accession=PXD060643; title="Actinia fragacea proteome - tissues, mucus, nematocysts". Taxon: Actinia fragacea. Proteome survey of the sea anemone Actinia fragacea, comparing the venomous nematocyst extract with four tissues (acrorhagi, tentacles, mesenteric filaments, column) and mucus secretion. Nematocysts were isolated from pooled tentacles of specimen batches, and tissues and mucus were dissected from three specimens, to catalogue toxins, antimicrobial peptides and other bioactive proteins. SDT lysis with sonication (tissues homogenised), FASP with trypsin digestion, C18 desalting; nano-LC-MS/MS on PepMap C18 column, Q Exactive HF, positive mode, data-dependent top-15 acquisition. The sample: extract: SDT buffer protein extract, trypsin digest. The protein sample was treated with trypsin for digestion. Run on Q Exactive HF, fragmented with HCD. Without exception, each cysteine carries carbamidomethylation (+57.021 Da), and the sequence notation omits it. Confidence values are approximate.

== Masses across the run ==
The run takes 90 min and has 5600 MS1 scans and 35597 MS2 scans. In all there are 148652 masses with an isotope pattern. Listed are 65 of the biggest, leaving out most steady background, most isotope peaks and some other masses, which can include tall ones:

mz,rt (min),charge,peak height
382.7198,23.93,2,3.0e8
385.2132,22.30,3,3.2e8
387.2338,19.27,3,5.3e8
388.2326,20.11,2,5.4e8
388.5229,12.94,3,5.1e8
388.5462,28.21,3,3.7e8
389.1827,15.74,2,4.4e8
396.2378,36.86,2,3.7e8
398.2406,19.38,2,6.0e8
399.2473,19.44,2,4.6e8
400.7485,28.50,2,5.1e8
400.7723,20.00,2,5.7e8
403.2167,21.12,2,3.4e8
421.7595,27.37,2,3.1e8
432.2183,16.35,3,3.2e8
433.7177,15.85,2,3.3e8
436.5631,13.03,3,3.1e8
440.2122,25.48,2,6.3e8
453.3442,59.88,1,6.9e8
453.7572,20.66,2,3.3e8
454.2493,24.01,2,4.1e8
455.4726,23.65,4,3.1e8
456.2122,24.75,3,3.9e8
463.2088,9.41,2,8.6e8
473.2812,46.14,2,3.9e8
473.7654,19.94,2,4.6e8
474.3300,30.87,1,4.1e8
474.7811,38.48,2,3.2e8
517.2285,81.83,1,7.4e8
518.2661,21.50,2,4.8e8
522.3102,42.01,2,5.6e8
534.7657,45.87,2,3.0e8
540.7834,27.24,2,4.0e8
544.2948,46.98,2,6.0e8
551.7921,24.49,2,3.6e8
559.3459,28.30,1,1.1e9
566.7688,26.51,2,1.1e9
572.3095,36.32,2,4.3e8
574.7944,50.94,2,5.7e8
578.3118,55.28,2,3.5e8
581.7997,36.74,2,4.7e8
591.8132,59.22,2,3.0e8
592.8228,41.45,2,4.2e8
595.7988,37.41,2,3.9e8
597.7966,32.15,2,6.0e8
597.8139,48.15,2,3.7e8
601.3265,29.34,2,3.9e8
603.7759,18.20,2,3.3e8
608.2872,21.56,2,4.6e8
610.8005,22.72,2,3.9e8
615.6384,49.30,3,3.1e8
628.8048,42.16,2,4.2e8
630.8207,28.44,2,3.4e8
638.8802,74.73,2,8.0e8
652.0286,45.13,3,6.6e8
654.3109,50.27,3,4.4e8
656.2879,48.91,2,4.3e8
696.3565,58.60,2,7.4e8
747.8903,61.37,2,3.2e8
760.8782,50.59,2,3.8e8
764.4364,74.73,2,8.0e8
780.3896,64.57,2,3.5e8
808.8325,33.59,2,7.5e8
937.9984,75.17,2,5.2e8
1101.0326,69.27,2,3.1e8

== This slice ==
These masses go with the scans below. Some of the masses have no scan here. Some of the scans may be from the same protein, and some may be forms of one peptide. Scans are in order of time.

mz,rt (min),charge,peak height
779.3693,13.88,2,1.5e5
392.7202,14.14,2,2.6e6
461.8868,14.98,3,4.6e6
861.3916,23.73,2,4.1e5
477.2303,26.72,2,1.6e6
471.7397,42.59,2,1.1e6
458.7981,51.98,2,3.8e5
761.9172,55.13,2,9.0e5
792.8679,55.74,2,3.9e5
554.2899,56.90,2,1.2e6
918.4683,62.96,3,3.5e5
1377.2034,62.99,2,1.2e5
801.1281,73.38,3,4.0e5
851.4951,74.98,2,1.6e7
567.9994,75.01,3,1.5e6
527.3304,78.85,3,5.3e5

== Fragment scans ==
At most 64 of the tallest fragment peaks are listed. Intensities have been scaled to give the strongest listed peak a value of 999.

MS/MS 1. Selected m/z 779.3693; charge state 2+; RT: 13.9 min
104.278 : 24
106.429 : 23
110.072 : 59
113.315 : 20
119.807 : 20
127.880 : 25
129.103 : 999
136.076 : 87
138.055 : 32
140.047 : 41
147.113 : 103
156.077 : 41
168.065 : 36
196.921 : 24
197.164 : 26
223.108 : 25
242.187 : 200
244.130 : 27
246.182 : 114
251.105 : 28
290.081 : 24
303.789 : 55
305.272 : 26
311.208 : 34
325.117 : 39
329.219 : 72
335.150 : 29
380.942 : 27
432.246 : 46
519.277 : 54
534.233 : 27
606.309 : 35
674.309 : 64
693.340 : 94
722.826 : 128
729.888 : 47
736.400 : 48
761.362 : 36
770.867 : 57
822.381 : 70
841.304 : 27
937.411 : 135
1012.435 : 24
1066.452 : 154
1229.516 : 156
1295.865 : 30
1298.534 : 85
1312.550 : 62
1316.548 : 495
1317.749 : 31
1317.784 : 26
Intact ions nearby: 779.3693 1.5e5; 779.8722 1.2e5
Top hit: LKSYEDESSSGEVK
Confidence: 99%
Fragment annotation: [(129.103, "y1-H2O+"), (136.076, "Imm-Y"), (147.113, "y1+"), (223.108, "int. SY-CO"), (242.187, "b2+"), (246.182, "y2+"), (251.105, "int. SY"), (311.208, "b3-H2O+"), (329.219, "b3+"), (432.246, "y4+"), (519.277, "y5+"), (606.309, "y6+"), (693.340, "y7+"), (722.826, "y13++"), (822.381, "y8+"), (937.411, "y9+"), (1066.452, "y10+"), (1229.516, "y11+"), (1298.534, "y12-H2O+"), (1312.550, "b12+"), (1316.548, "y12+")]

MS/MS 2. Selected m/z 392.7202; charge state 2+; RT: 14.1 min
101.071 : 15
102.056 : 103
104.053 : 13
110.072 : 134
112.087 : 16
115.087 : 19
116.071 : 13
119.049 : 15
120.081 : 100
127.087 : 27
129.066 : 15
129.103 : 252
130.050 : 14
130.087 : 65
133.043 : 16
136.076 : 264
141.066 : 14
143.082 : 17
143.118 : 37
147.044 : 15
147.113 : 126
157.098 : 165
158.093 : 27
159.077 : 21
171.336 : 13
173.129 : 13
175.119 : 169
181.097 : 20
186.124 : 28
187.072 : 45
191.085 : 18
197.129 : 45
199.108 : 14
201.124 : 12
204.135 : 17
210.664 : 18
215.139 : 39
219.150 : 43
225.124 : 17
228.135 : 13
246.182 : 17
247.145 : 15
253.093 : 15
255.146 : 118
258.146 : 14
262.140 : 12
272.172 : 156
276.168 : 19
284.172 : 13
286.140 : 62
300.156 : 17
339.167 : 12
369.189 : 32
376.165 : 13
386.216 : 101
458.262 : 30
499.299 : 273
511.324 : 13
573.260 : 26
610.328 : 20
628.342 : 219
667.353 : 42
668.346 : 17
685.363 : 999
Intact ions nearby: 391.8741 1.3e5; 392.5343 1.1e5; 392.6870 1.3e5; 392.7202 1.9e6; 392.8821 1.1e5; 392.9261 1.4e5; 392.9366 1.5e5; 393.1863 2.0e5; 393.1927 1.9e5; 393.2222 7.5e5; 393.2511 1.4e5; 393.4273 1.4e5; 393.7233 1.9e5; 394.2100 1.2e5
Top hit: VGELNPR
Confidence: 99%
Fragment annotation: [(102.056, "Imm-E"), (112.087, "Imm-R-NH3"), (129.103, "a2+"), (157.098, "b2+"), (158.093, "y1-NH3+"), (159.077, "int. GE-CO"), (175.119, "y1+"), (187.072, "int. GE"), (228.135, "int. LN"), (255.146, "y2-NH3+"), (258.146, "a3+"), (272.172, "y2+"), (286.140, "b3+"), (300.156, "int. GEL"), (369.189, "y3-NH3+"), (386.216, "y3+"), (499.299, "y4+"), (628.342, "y5+"), (667.353, "y6-H2O+"), (685.363, "y6+")]

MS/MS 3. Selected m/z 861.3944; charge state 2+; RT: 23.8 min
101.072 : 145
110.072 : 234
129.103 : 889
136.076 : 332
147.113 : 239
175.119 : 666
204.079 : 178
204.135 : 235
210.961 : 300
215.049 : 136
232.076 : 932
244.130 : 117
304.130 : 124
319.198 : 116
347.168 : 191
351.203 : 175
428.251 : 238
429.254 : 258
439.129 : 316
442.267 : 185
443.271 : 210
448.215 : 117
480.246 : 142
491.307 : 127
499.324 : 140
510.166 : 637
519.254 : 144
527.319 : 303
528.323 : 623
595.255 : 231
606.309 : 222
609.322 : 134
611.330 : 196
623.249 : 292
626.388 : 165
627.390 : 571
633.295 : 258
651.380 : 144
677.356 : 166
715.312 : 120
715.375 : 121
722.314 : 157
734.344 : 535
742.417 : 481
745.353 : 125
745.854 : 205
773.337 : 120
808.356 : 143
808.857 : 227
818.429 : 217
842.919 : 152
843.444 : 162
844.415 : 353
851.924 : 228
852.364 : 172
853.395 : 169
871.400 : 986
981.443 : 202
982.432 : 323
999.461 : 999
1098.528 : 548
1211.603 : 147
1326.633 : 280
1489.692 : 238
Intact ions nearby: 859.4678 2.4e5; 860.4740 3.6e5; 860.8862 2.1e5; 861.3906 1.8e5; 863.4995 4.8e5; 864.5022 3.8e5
Top hit: ACYDLVQHTNATGDR at M+1
Confidence: 99%
Fragment annotation: [(101.072, "Imm-Q"), (110.072, "Imm-H"), (136.076, "Imm-Y"), (175.119, "y1+"), (204.079, "a2+"), (232.076, "b2+"), (347.168, "y3+"), (439.129, "int. CYD"), (448.215, "y4+"), (510.166, "b4+"), (519.254, "y5+"), (595.255, "a5+"), (606.309, "y11++"), (623.249, "b5+"), (633.295, "y6+"), (722.314, "b6+"), (734.344, "y7+"), (745.353, "y13++"), (745.854, "y13++ M+1"), (852.364, "precursor-NH3++"), (853.395, "y8-H2O+"), (871.400, "y8+"), (981.443, "y9-H2O+"), (982.432, "y9-NH3+"), (999.461, "y9+"), (1098.528, "y10+"), (1211.603, "y11+"), (1326.633, "y12+"), (1489.692, "y13+")]

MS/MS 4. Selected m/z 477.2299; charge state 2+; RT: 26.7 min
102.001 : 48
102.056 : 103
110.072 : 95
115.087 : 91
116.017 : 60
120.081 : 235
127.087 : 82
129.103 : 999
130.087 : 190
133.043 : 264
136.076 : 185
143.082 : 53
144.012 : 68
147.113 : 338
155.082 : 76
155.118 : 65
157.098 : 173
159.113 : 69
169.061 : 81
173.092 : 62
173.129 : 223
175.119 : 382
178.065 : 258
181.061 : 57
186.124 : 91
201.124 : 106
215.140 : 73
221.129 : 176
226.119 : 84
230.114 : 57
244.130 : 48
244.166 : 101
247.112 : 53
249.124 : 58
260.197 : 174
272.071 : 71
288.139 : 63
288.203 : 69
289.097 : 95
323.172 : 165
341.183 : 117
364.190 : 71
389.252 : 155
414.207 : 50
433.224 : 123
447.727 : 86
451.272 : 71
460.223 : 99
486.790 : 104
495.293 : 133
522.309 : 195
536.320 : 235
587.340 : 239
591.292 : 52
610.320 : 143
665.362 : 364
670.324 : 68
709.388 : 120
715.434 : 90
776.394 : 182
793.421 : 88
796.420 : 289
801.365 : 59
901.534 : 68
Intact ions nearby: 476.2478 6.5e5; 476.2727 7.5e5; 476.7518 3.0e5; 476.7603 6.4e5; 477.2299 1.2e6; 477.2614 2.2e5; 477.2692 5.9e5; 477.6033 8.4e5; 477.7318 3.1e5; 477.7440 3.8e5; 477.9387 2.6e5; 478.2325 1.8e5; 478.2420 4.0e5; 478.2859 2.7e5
Top hit: CQEFTLR
Confidence: 99%
Fragment annotation: [(102.056, "Imm-E"), (120.081, "Imm-F"), (133.043, "a1+"), (175.119, "y1+"), (272.071, "b2-NH3+"), (288.203, "y2+"), (289.097, "b2+"), (389.252, "y3+"), (536.320, "y4+"), (665.362, "y5+"), (776.394, "y6-NH3+"), (793.421, "y6+")]

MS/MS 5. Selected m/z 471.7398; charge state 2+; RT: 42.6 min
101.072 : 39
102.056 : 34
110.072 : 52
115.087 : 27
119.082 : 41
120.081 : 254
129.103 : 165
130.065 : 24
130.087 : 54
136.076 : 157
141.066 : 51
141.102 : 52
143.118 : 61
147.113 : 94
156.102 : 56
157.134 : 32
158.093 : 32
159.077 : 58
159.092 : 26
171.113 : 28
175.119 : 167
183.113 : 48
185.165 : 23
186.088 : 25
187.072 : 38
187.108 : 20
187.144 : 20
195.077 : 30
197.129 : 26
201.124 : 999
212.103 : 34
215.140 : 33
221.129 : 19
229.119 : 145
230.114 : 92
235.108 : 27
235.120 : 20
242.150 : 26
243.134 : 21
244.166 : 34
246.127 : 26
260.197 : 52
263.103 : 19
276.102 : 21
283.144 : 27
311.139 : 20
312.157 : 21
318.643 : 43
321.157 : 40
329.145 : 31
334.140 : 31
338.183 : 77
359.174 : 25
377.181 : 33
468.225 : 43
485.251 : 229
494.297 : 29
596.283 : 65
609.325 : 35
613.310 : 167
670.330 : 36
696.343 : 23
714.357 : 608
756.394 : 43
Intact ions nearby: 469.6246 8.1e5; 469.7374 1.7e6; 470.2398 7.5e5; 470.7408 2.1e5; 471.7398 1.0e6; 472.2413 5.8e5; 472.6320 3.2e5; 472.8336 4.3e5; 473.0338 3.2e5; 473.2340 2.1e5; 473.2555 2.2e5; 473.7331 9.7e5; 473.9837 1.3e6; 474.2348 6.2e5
Top hit: DITQFYR
Confidence: 95%
Fragment annotation: [(101.072, "Imm-Q"), (120.081, "Imm-F"), (136.076, "Imm-Y"), (158.093, "y1-NH3+"), (175.119, "y1+"), (187.144, "int. IT-CO"), (197.129, "int. IT-H2O"), (201.124, "a2+"), (212.103, "int. TQ-H2O"), (215.140, "int. IT"), (229.119, "b2+"), (230.114, "int. TQ"), (283.144, "int. FY-CO"), (311.139, "int. FY"), (312.157, "b3-H2O+"), (321.157, "y2-NH3+"), (338.183, "y2+"), (359.174, "int. TQF-H2O"), (377.181, "int. TQF"), (468.225, "y3-NH3+"), (485.251, "y3+"), (596.283, "y4-NH3+"), (613.310, "y4+"), (696.343, "y5-H2O+"), (714.357, "y5+")]

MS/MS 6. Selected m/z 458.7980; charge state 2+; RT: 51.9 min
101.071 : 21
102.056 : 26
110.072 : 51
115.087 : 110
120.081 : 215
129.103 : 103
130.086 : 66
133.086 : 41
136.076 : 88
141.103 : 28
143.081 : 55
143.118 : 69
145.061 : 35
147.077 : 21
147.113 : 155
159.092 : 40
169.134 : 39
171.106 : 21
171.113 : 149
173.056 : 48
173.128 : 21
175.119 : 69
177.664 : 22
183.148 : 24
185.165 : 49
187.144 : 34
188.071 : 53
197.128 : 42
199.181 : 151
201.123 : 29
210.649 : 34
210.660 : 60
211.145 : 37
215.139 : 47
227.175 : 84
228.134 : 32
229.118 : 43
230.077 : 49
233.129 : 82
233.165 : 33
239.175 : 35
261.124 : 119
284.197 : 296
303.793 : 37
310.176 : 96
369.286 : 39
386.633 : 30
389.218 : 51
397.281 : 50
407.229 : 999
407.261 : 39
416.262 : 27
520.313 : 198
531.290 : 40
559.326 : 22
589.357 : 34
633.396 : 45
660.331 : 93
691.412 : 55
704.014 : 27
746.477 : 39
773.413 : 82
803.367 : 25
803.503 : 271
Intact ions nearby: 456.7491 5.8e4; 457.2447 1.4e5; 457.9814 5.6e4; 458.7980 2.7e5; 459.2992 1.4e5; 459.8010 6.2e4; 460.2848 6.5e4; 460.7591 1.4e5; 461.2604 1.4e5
Top hit: IGLIIPYK
Confidence: 99%
Fragment annotation: [(129.103, "y1-H2O+"), (130.086, "y1-NH3+"), (136.076, "Imm-Y"), (143.118, "a2+"), (147.113, "y1+"), (171.113, "b2+"), (183.148, "int. IP-CO"), (199.181, "int. LI-CO"), (211.145, "int. IP"), (227.175, "int. LI"), (233.129, "int. PY-CO"), (261.124, "int. PY"), (284.197, "b3+"), (310.176, "y2+"), (369.286, "a4+"), (389.218, "y3-H2O+"), (397.281, "b4+"), (407.229, "y3+"), (520.313, "y4+"), (633.396, "y5+"), (746.477, "y6+"), (803.503, "y7+")]

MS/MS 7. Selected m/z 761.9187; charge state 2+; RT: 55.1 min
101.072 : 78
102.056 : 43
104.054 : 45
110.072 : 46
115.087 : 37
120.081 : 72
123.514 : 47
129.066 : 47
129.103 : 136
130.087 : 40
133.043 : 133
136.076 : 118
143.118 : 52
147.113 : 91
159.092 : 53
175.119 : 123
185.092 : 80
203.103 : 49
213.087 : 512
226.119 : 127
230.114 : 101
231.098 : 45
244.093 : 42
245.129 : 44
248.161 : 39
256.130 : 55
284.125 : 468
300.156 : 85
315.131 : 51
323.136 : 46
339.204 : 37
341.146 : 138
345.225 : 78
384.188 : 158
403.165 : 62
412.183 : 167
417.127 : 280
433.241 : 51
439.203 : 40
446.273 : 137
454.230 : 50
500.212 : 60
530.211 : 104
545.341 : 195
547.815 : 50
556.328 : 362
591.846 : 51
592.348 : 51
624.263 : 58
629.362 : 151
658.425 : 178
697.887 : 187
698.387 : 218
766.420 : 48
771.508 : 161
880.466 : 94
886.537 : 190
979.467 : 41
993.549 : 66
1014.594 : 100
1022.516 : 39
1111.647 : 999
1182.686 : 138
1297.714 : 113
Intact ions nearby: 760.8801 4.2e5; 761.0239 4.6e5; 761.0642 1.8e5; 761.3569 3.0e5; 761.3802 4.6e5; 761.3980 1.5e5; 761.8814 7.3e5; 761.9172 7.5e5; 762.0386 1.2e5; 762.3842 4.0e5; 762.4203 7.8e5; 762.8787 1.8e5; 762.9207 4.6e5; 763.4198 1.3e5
Top hit: GAPDAPQDLIVTGIR
Confidence: 99%
Fragment annotation: [(101.072, "a2+"), (129.066, "b2+"), (175.119, "y1+"), (185.092, "int. PD-CO"), (213.087, "int. PD"), (226.119, "b3+"), (244.093, "int. QD"), (284.125, "int. APD"), (323.136, "b4-H2O+"), (341.146, "b4+"), (345.225, "y3+"), (384.188, "a5+"), (412.183, "b5+"), (446.273, "y4+"), (454.230, "int. PQDL"), (545.341, "y5+"), (547.815, "y10-NH3++"), (556.328, "y10++"), (591.846, "y11++"), (592.348, "y11++ M+1"), (624.263, "int. PDAPQD"), (658.425, "y6+"), (697.887, "y13++"), (698.387, "y13++ M+1"), (771.508, "y7+"), (886.537, "y8+"), (1014.594, "y9+"), (1111.647, "y10+"), (1182.686, "y11+"), (1297.714, "y12+")]

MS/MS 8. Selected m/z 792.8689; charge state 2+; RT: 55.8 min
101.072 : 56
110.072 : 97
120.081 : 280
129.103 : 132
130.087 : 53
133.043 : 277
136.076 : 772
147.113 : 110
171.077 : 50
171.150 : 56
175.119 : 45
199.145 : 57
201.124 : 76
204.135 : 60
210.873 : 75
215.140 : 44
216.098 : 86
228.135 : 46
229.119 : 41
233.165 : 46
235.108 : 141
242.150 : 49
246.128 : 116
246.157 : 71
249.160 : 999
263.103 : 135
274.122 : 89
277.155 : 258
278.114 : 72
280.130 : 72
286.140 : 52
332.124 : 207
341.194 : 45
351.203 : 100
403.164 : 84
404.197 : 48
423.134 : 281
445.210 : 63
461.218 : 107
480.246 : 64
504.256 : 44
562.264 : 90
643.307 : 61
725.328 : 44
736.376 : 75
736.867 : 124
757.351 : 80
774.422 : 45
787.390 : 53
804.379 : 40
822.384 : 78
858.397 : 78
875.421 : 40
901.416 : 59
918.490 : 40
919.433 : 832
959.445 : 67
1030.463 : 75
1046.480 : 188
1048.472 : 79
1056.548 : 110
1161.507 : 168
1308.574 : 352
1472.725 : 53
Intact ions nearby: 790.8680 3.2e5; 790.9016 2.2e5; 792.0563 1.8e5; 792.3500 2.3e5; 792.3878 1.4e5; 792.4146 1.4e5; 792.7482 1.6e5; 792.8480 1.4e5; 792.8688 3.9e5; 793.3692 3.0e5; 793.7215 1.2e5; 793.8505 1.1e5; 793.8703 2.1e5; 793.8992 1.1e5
Top hit: YIFDSTTNYEGFK
Confidence: 99%
Fragment annotation: [(120.081, "Imm-F"), (129.103, "y1-H2O+"), (130.087, "y1-NH3+"), (136.076, "Imm-Y"), (147.113, "y1+"), (216.098, "int. TN"), (235.108, "int. FD-CO"), (249.160, "a2+"), (263.103, "int. FD"), (277.155, "b2+"), (278.114, "int. NY"), (351.203, "y3+"), (480.246, "y4+"), (643.307, "y5+"), (757.351, "y6+"), (858.397, "y7+"), (959.445, "y8+"), (1046.480, "y9+"), (1161.507, "y10+"), (1308.574, "y11+")]

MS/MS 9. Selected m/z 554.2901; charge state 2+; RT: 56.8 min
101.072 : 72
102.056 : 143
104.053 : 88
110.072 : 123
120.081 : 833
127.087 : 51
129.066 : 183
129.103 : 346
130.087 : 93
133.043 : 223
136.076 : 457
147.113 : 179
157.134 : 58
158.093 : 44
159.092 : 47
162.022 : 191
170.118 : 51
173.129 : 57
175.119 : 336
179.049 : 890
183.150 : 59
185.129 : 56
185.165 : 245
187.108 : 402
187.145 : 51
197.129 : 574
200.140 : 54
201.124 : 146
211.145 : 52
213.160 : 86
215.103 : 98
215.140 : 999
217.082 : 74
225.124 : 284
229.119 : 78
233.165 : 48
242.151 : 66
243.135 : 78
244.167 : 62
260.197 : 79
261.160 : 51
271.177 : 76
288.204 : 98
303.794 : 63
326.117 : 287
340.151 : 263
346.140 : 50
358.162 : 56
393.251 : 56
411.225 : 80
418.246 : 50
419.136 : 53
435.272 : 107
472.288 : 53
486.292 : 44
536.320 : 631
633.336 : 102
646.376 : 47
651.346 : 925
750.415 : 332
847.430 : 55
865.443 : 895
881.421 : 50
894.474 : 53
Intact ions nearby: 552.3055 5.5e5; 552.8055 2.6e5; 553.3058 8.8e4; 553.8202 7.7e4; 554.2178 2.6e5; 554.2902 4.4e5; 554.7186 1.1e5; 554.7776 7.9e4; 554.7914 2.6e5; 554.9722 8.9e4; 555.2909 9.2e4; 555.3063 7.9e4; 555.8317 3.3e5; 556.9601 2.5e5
Top hit: EIDVDTFIR
Confidence: 99%
Fragment annotation: [(102.056, "a1+"), (120.081, "Imm-F"), (158.093, "y1-NH3+"), (175.119, "y1+"), (187.108, "int. DV-CO"), (201.124, "int. ID-CO"), (215.103, "int. DV"), (215.140, "a2+"), (217.082, "int. DT"), (225.124, "b2-H2O+"), (229.119, "int. ID"), (233.165, "int. FI-CO"), (243.135, "b2+"), (261.160, "int. FI"), (271.177, "y2-NH3+"), (288.204, "y2+"), (340.151, "b3-H2O+"), (358.162, "b3+"), (418.246, "y3-NH3+"), (435.272, "y3+"), (536.320, "y4+"), (633.336, "y5-H2O+"), (651.346, "y5+"), (750.415, "y6+"), (847.430, "y7-H2O+"), (865.443, "y7+")]

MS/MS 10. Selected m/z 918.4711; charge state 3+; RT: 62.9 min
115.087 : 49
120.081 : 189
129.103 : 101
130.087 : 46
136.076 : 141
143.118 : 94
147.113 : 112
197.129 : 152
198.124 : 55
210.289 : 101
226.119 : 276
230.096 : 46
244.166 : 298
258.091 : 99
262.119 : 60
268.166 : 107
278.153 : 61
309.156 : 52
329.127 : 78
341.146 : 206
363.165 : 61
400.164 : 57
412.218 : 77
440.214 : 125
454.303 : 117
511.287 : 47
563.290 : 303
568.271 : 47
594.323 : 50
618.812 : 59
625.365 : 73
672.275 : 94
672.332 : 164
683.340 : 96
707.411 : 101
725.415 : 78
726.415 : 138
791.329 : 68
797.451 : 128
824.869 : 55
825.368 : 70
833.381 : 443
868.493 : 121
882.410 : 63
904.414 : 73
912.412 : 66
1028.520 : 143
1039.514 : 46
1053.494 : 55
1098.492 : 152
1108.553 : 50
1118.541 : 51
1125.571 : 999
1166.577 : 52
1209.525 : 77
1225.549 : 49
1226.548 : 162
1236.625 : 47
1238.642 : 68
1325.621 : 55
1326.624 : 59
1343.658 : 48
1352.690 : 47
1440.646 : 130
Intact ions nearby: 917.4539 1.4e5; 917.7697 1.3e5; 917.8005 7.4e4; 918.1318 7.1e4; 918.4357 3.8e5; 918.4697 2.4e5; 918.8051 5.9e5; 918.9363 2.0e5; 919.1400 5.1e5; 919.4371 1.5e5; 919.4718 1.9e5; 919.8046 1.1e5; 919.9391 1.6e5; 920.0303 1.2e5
Top hit: LTAPQTINEGQTFNLPCAATGNPLPK
Confidence: 99%
Fragment annotation: [(120.081, "Imm-F"), (129.103, "y1-H2O+"), (130.087, "y1-NH3+"), (147.113, "y1+"), (197.129, "b2-H2O+"), (198.124, "int. PQ-CO"), (226.119, "int. PQ"), (230.096, "int. PC-CO"), (244.166, "y2+"), (258.091, "int. PC"), (262.119, "int. FN"), (268.166, "b3-H2O+"), (329.127, "int. PCA"), (363.165, "int. TFN"), (400.164, "int. PCAA"), (454.303, "y4+"), (511.287, "b5+"), (563.290, "y11++"), (594.323, "b6-H2O+"), (625.365, "y6+"), (683.340, "int. PQTINE"), (707.411, "b7-H2O+"), (725.415, "b7+"), (726.415, "y7+"), (797.451, "y8+"), (868.493, "y9+"), (1028.520, "y10+"), (1108.553, "y11-NH3+"), (1125.571, "y11+"), (1236.625, "b12-H2O+"), (1352.690, "y13+")]

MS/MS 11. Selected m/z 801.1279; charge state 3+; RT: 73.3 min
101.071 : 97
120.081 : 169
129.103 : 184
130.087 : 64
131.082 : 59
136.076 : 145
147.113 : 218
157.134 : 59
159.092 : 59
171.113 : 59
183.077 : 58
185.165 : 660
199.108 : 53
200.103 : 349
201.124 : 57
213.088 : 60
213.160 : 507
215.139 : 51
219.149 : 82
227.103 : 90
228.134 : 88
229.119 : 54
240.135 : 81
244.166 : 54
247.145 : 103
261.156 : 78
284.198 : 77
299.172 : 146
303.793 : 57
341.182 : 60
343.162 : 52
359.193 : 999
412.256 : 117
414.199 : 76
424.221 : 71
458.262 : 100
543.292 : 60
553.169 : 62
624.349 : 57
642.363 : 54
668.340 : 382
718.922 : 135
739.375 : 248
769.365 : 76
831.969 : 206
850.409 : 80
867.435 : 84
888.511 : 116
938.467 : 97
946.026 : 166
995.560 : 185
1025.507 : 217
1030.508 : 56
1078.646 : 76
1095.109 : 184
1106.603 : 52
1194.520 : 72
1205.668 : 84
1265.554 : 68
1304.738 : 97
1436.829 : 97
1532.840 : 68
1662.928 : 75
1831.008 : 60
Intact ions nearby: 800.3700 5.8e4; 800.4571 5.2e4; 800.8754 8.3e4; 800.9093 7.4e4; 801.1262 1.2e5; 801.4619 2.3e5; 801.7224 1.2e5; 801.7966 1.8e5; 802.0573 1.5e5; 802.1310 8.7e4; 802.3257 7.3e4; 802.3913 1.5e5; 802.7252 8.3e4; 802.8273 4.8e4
Top hit: LVAQVDLPEPVKVDVLEVVPDK
Confidence: 90%
Fragment annotation: [(101.071, "Imm-Q"), (129.103, "y1-H2O+"), (130.087, "y1-NH3+"), (147.113, "y1+"), (171.113, "int. VA"), (185.165, "a2+"), (199.108, "int. PE-CO"), (200.103, "int. AQ"), (201.124, "int. DL-CO"), (213.088, "int. PD"), (213.160, "b2+"), (227.103, "int. PE"), (228.134, "int. QV"), (229.119, "int. DL"), (284.198, "b3+"), (299.172, "int. VAQ"), (341.182, "y3-H2O+"), (343.162, "int. QVD"), (359.193, "y3+"), (412.256, "b4+"), (414.199, "int. AQVD"), (458.262, "y4+"), (718.922, "y13++"), (831.969, "y15++"), (888.511, "y16++"), (946.026, "y17++"), (995.560, "y18++"), (1095.109, "y20++"), (1436.829, "y13+"), (1662.928, "y15+")]
Another precursor seems to contribute: VGTVWVNCYDALSAQAPFGGYK [z=3] - y4+ 424.221, b5+ 543.292, b6+ 642.363, y6+ 668.340, y7+ 739.375, y8+ 867.435, y10+ 1025.507, b10+ 1194.520

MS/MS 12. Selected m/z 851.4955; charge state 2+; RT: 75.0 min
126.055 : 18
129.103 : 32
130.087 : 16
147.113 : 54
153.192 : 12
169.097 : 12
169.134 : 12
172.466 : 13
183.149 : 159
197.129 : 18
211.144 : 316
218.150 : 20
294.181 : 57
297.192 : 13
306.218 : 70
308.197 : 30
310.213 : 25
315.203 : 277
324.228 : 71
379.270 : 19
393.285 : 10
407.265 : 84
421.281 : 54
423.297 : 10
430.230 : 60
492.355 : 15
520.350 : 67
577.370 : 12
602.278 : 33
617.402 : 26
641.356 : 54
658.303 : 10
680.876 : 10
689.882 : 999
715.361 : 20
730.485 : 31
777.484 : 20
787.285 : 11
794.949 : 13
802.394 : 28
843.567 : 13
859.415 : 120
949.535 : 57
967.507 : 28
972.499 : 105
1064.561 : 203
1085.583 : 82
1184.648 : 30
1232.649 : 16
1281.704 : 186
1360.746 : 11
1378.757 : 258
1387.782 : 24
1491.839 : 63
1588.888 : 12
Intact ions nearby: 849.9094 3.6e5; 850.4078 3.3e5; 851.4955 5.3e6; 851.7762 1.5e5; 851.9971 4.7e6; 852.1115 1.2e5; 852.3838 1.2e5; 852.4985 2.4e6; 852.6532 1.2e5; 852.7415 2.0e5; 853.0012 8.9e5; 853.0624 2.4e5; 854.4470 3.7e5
Top hit: LPLPPVILGSLGDDPAK
Confidence: 99%
Fragment annotation: [(129.103, "y1-H2O+"), (130.087, "y1-NH3+"), (147.113, "y1+"), (169.097, "int. PA"), (169.134, "int. PV-CO"), (183.149, "a2+"), (197.129, "int. PV"), (211.144, "b2+"), (218.150, "y2+"), (294.181, "int. PPV"), (297.192, "y3-H2O+"), (306.218, "b3-H2O+"), (308.197, "int. PLP"), (310.213, "int. PVI"), (315.203, "y3+"), (324.228, "b3+"), (393.285, "a4+"), (407.265, "int. LPPV"), (421.281, "b4+"), (423.297, "int. PVIL"), (430.230, "y4+"), (520.350, "int. PPVIL"), (577.370, "int. PPVILG"), (602.278, "y6+"), (617.402, "b6+"), (641.356, "y13++"), (680.876, "y14-H2O++"), (689.882, "y14++"), (715.361, "y7+"), (730.485, "b7+"), (794.949, "y16++"), (802.394, "y8+"), (843.567, "b8+"), (859.415, "y9+"), (972.499, "y10+"), (1085.583, "y11+"), (1184.648, "y12+"), (1281.704, "y13+"), (1360.746, "y14-H2O+"), (1378.757, "y14+"), (1387.782, "b14+"), (1491.839, "y15+"), (1588.888, "y16+")]

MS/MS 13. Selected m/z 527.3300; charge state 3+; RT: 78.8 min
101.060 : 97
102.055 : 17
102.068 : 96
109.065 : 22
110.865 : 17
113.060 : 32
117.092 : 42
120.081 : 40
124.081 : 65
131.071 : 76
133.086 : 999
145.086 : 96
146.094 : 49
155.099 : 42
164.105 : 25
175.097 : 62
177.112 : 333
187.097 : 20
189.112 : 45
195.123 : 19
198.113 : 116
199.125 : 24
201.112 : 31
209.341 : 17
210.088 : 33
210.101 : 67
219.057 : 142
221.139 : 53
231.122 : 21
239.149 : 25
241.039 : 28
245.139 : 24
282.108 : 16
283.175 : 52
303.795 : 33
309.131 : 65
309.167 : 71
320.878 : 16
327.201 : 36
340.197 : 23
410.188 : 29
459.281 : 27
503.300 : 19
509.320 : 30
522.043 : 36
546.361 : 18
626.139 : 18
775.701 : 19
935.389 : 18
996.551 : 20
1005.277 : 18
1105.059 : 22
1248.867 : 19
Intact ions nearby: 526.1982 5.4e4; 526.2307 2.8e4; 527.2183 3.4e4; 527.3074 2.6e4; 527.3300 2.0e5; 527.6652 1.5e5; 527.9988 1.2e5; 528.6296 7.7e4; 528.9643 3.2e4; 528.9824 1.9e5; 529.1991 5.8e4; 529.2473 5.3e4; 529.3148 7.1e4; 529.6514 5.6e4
Top hit: no reliable match

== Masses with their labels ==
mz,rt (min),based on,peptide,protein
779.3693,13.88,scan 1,LKSYEDESSSGEVK,Hypoxanthine phosphoribosyltransferase (A0A6P8IJT1)
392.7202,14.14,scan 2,VGELNPR,"UPF0160 protein MYG1, mitochondrial-like (A0A6P8J2W5)"
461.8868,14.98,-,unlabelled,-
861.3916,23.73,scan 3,ACYDLVQHTNATGDR at M+1,Glycine--tRNA ligase (A0A6P8H396)
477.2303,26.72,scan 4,CQEFTLR,Uncharacterized protein LOC116305849 (A0A6P8J0I3)
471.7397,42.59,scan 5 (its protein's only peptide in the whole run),DITQFYR,Uncharacterized protein LOC116294102 (A0A6P8HQY5) (rests on one peptide)
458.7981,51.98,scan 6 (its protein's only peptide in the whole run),IGLIIPYK,Guanylate cyclase (A0A6P8HUJ0) (rests on one peptide)
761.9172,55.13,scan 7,GAPDAPQDLIVTGIR,Hemicentin-1-like (A0A6P8I2Y8)
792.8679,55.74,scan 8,YIFDSTTNYEGFK,Uncharacterized protein LOC116305849 (A0A6P8J0I3)
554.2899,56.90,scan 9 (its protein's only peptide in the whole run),EIDVDTFIR,Vacuolar protein sorting-associated protein 37C-like (A0A6P8IHT9) (rests on one peptide)
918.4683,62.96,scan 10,LTAPQTINEGQTFNLPCAATGNPLPK,Hemicentin-1-like (A0A6P8I2Y8)
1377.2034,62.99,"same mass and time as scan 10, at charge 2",LTAPQTINEGQTFNLPCAATGNPLPK,Hemicentin-1-like (A0A6P8I2Y8)
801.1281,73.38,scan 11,LVAQVDLPEPVKVDVLEVVPDK,Glycine--tRNA ligase (A0A6P8H396)
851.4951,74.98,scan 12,LPLPPVILGSLGDDPAK,Cytosolic non-specific dipeptidase-like isoform X1 (A0A6P8J1E9)
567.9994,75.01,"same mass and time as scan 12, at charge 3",LPLPPVILGSLGDDPAK,Cytosolic non-specific dipeptidase-like isoform X1 (A0A6P8J1E9)
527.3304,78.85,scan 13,unlabelled,-

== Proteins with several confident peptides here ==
- Scans 3 and 11: 2 peptides of Glycine--tRNA ligase (LOC116287542, A0A6P8H396, Actinia tenebrosa). These scans cover residues 469-505 of its 643 residues.
- Scans 4 and 8: 2 peptides of Uncharacterized protein LOC116305849 (LOC116305849, A0A6P8J0I3, Actinia tenebrosa). These scans cover residues 303-315 and 342-348 of its 418 residues.
- Scans 7 and 10: 2 peptides of Hemicentin-1-like (LOC116295559, A0A6P8I2Y8, Actinia tenebrosa). These scans cover residues 726-751 and 1459-1473 of its 2152 residues.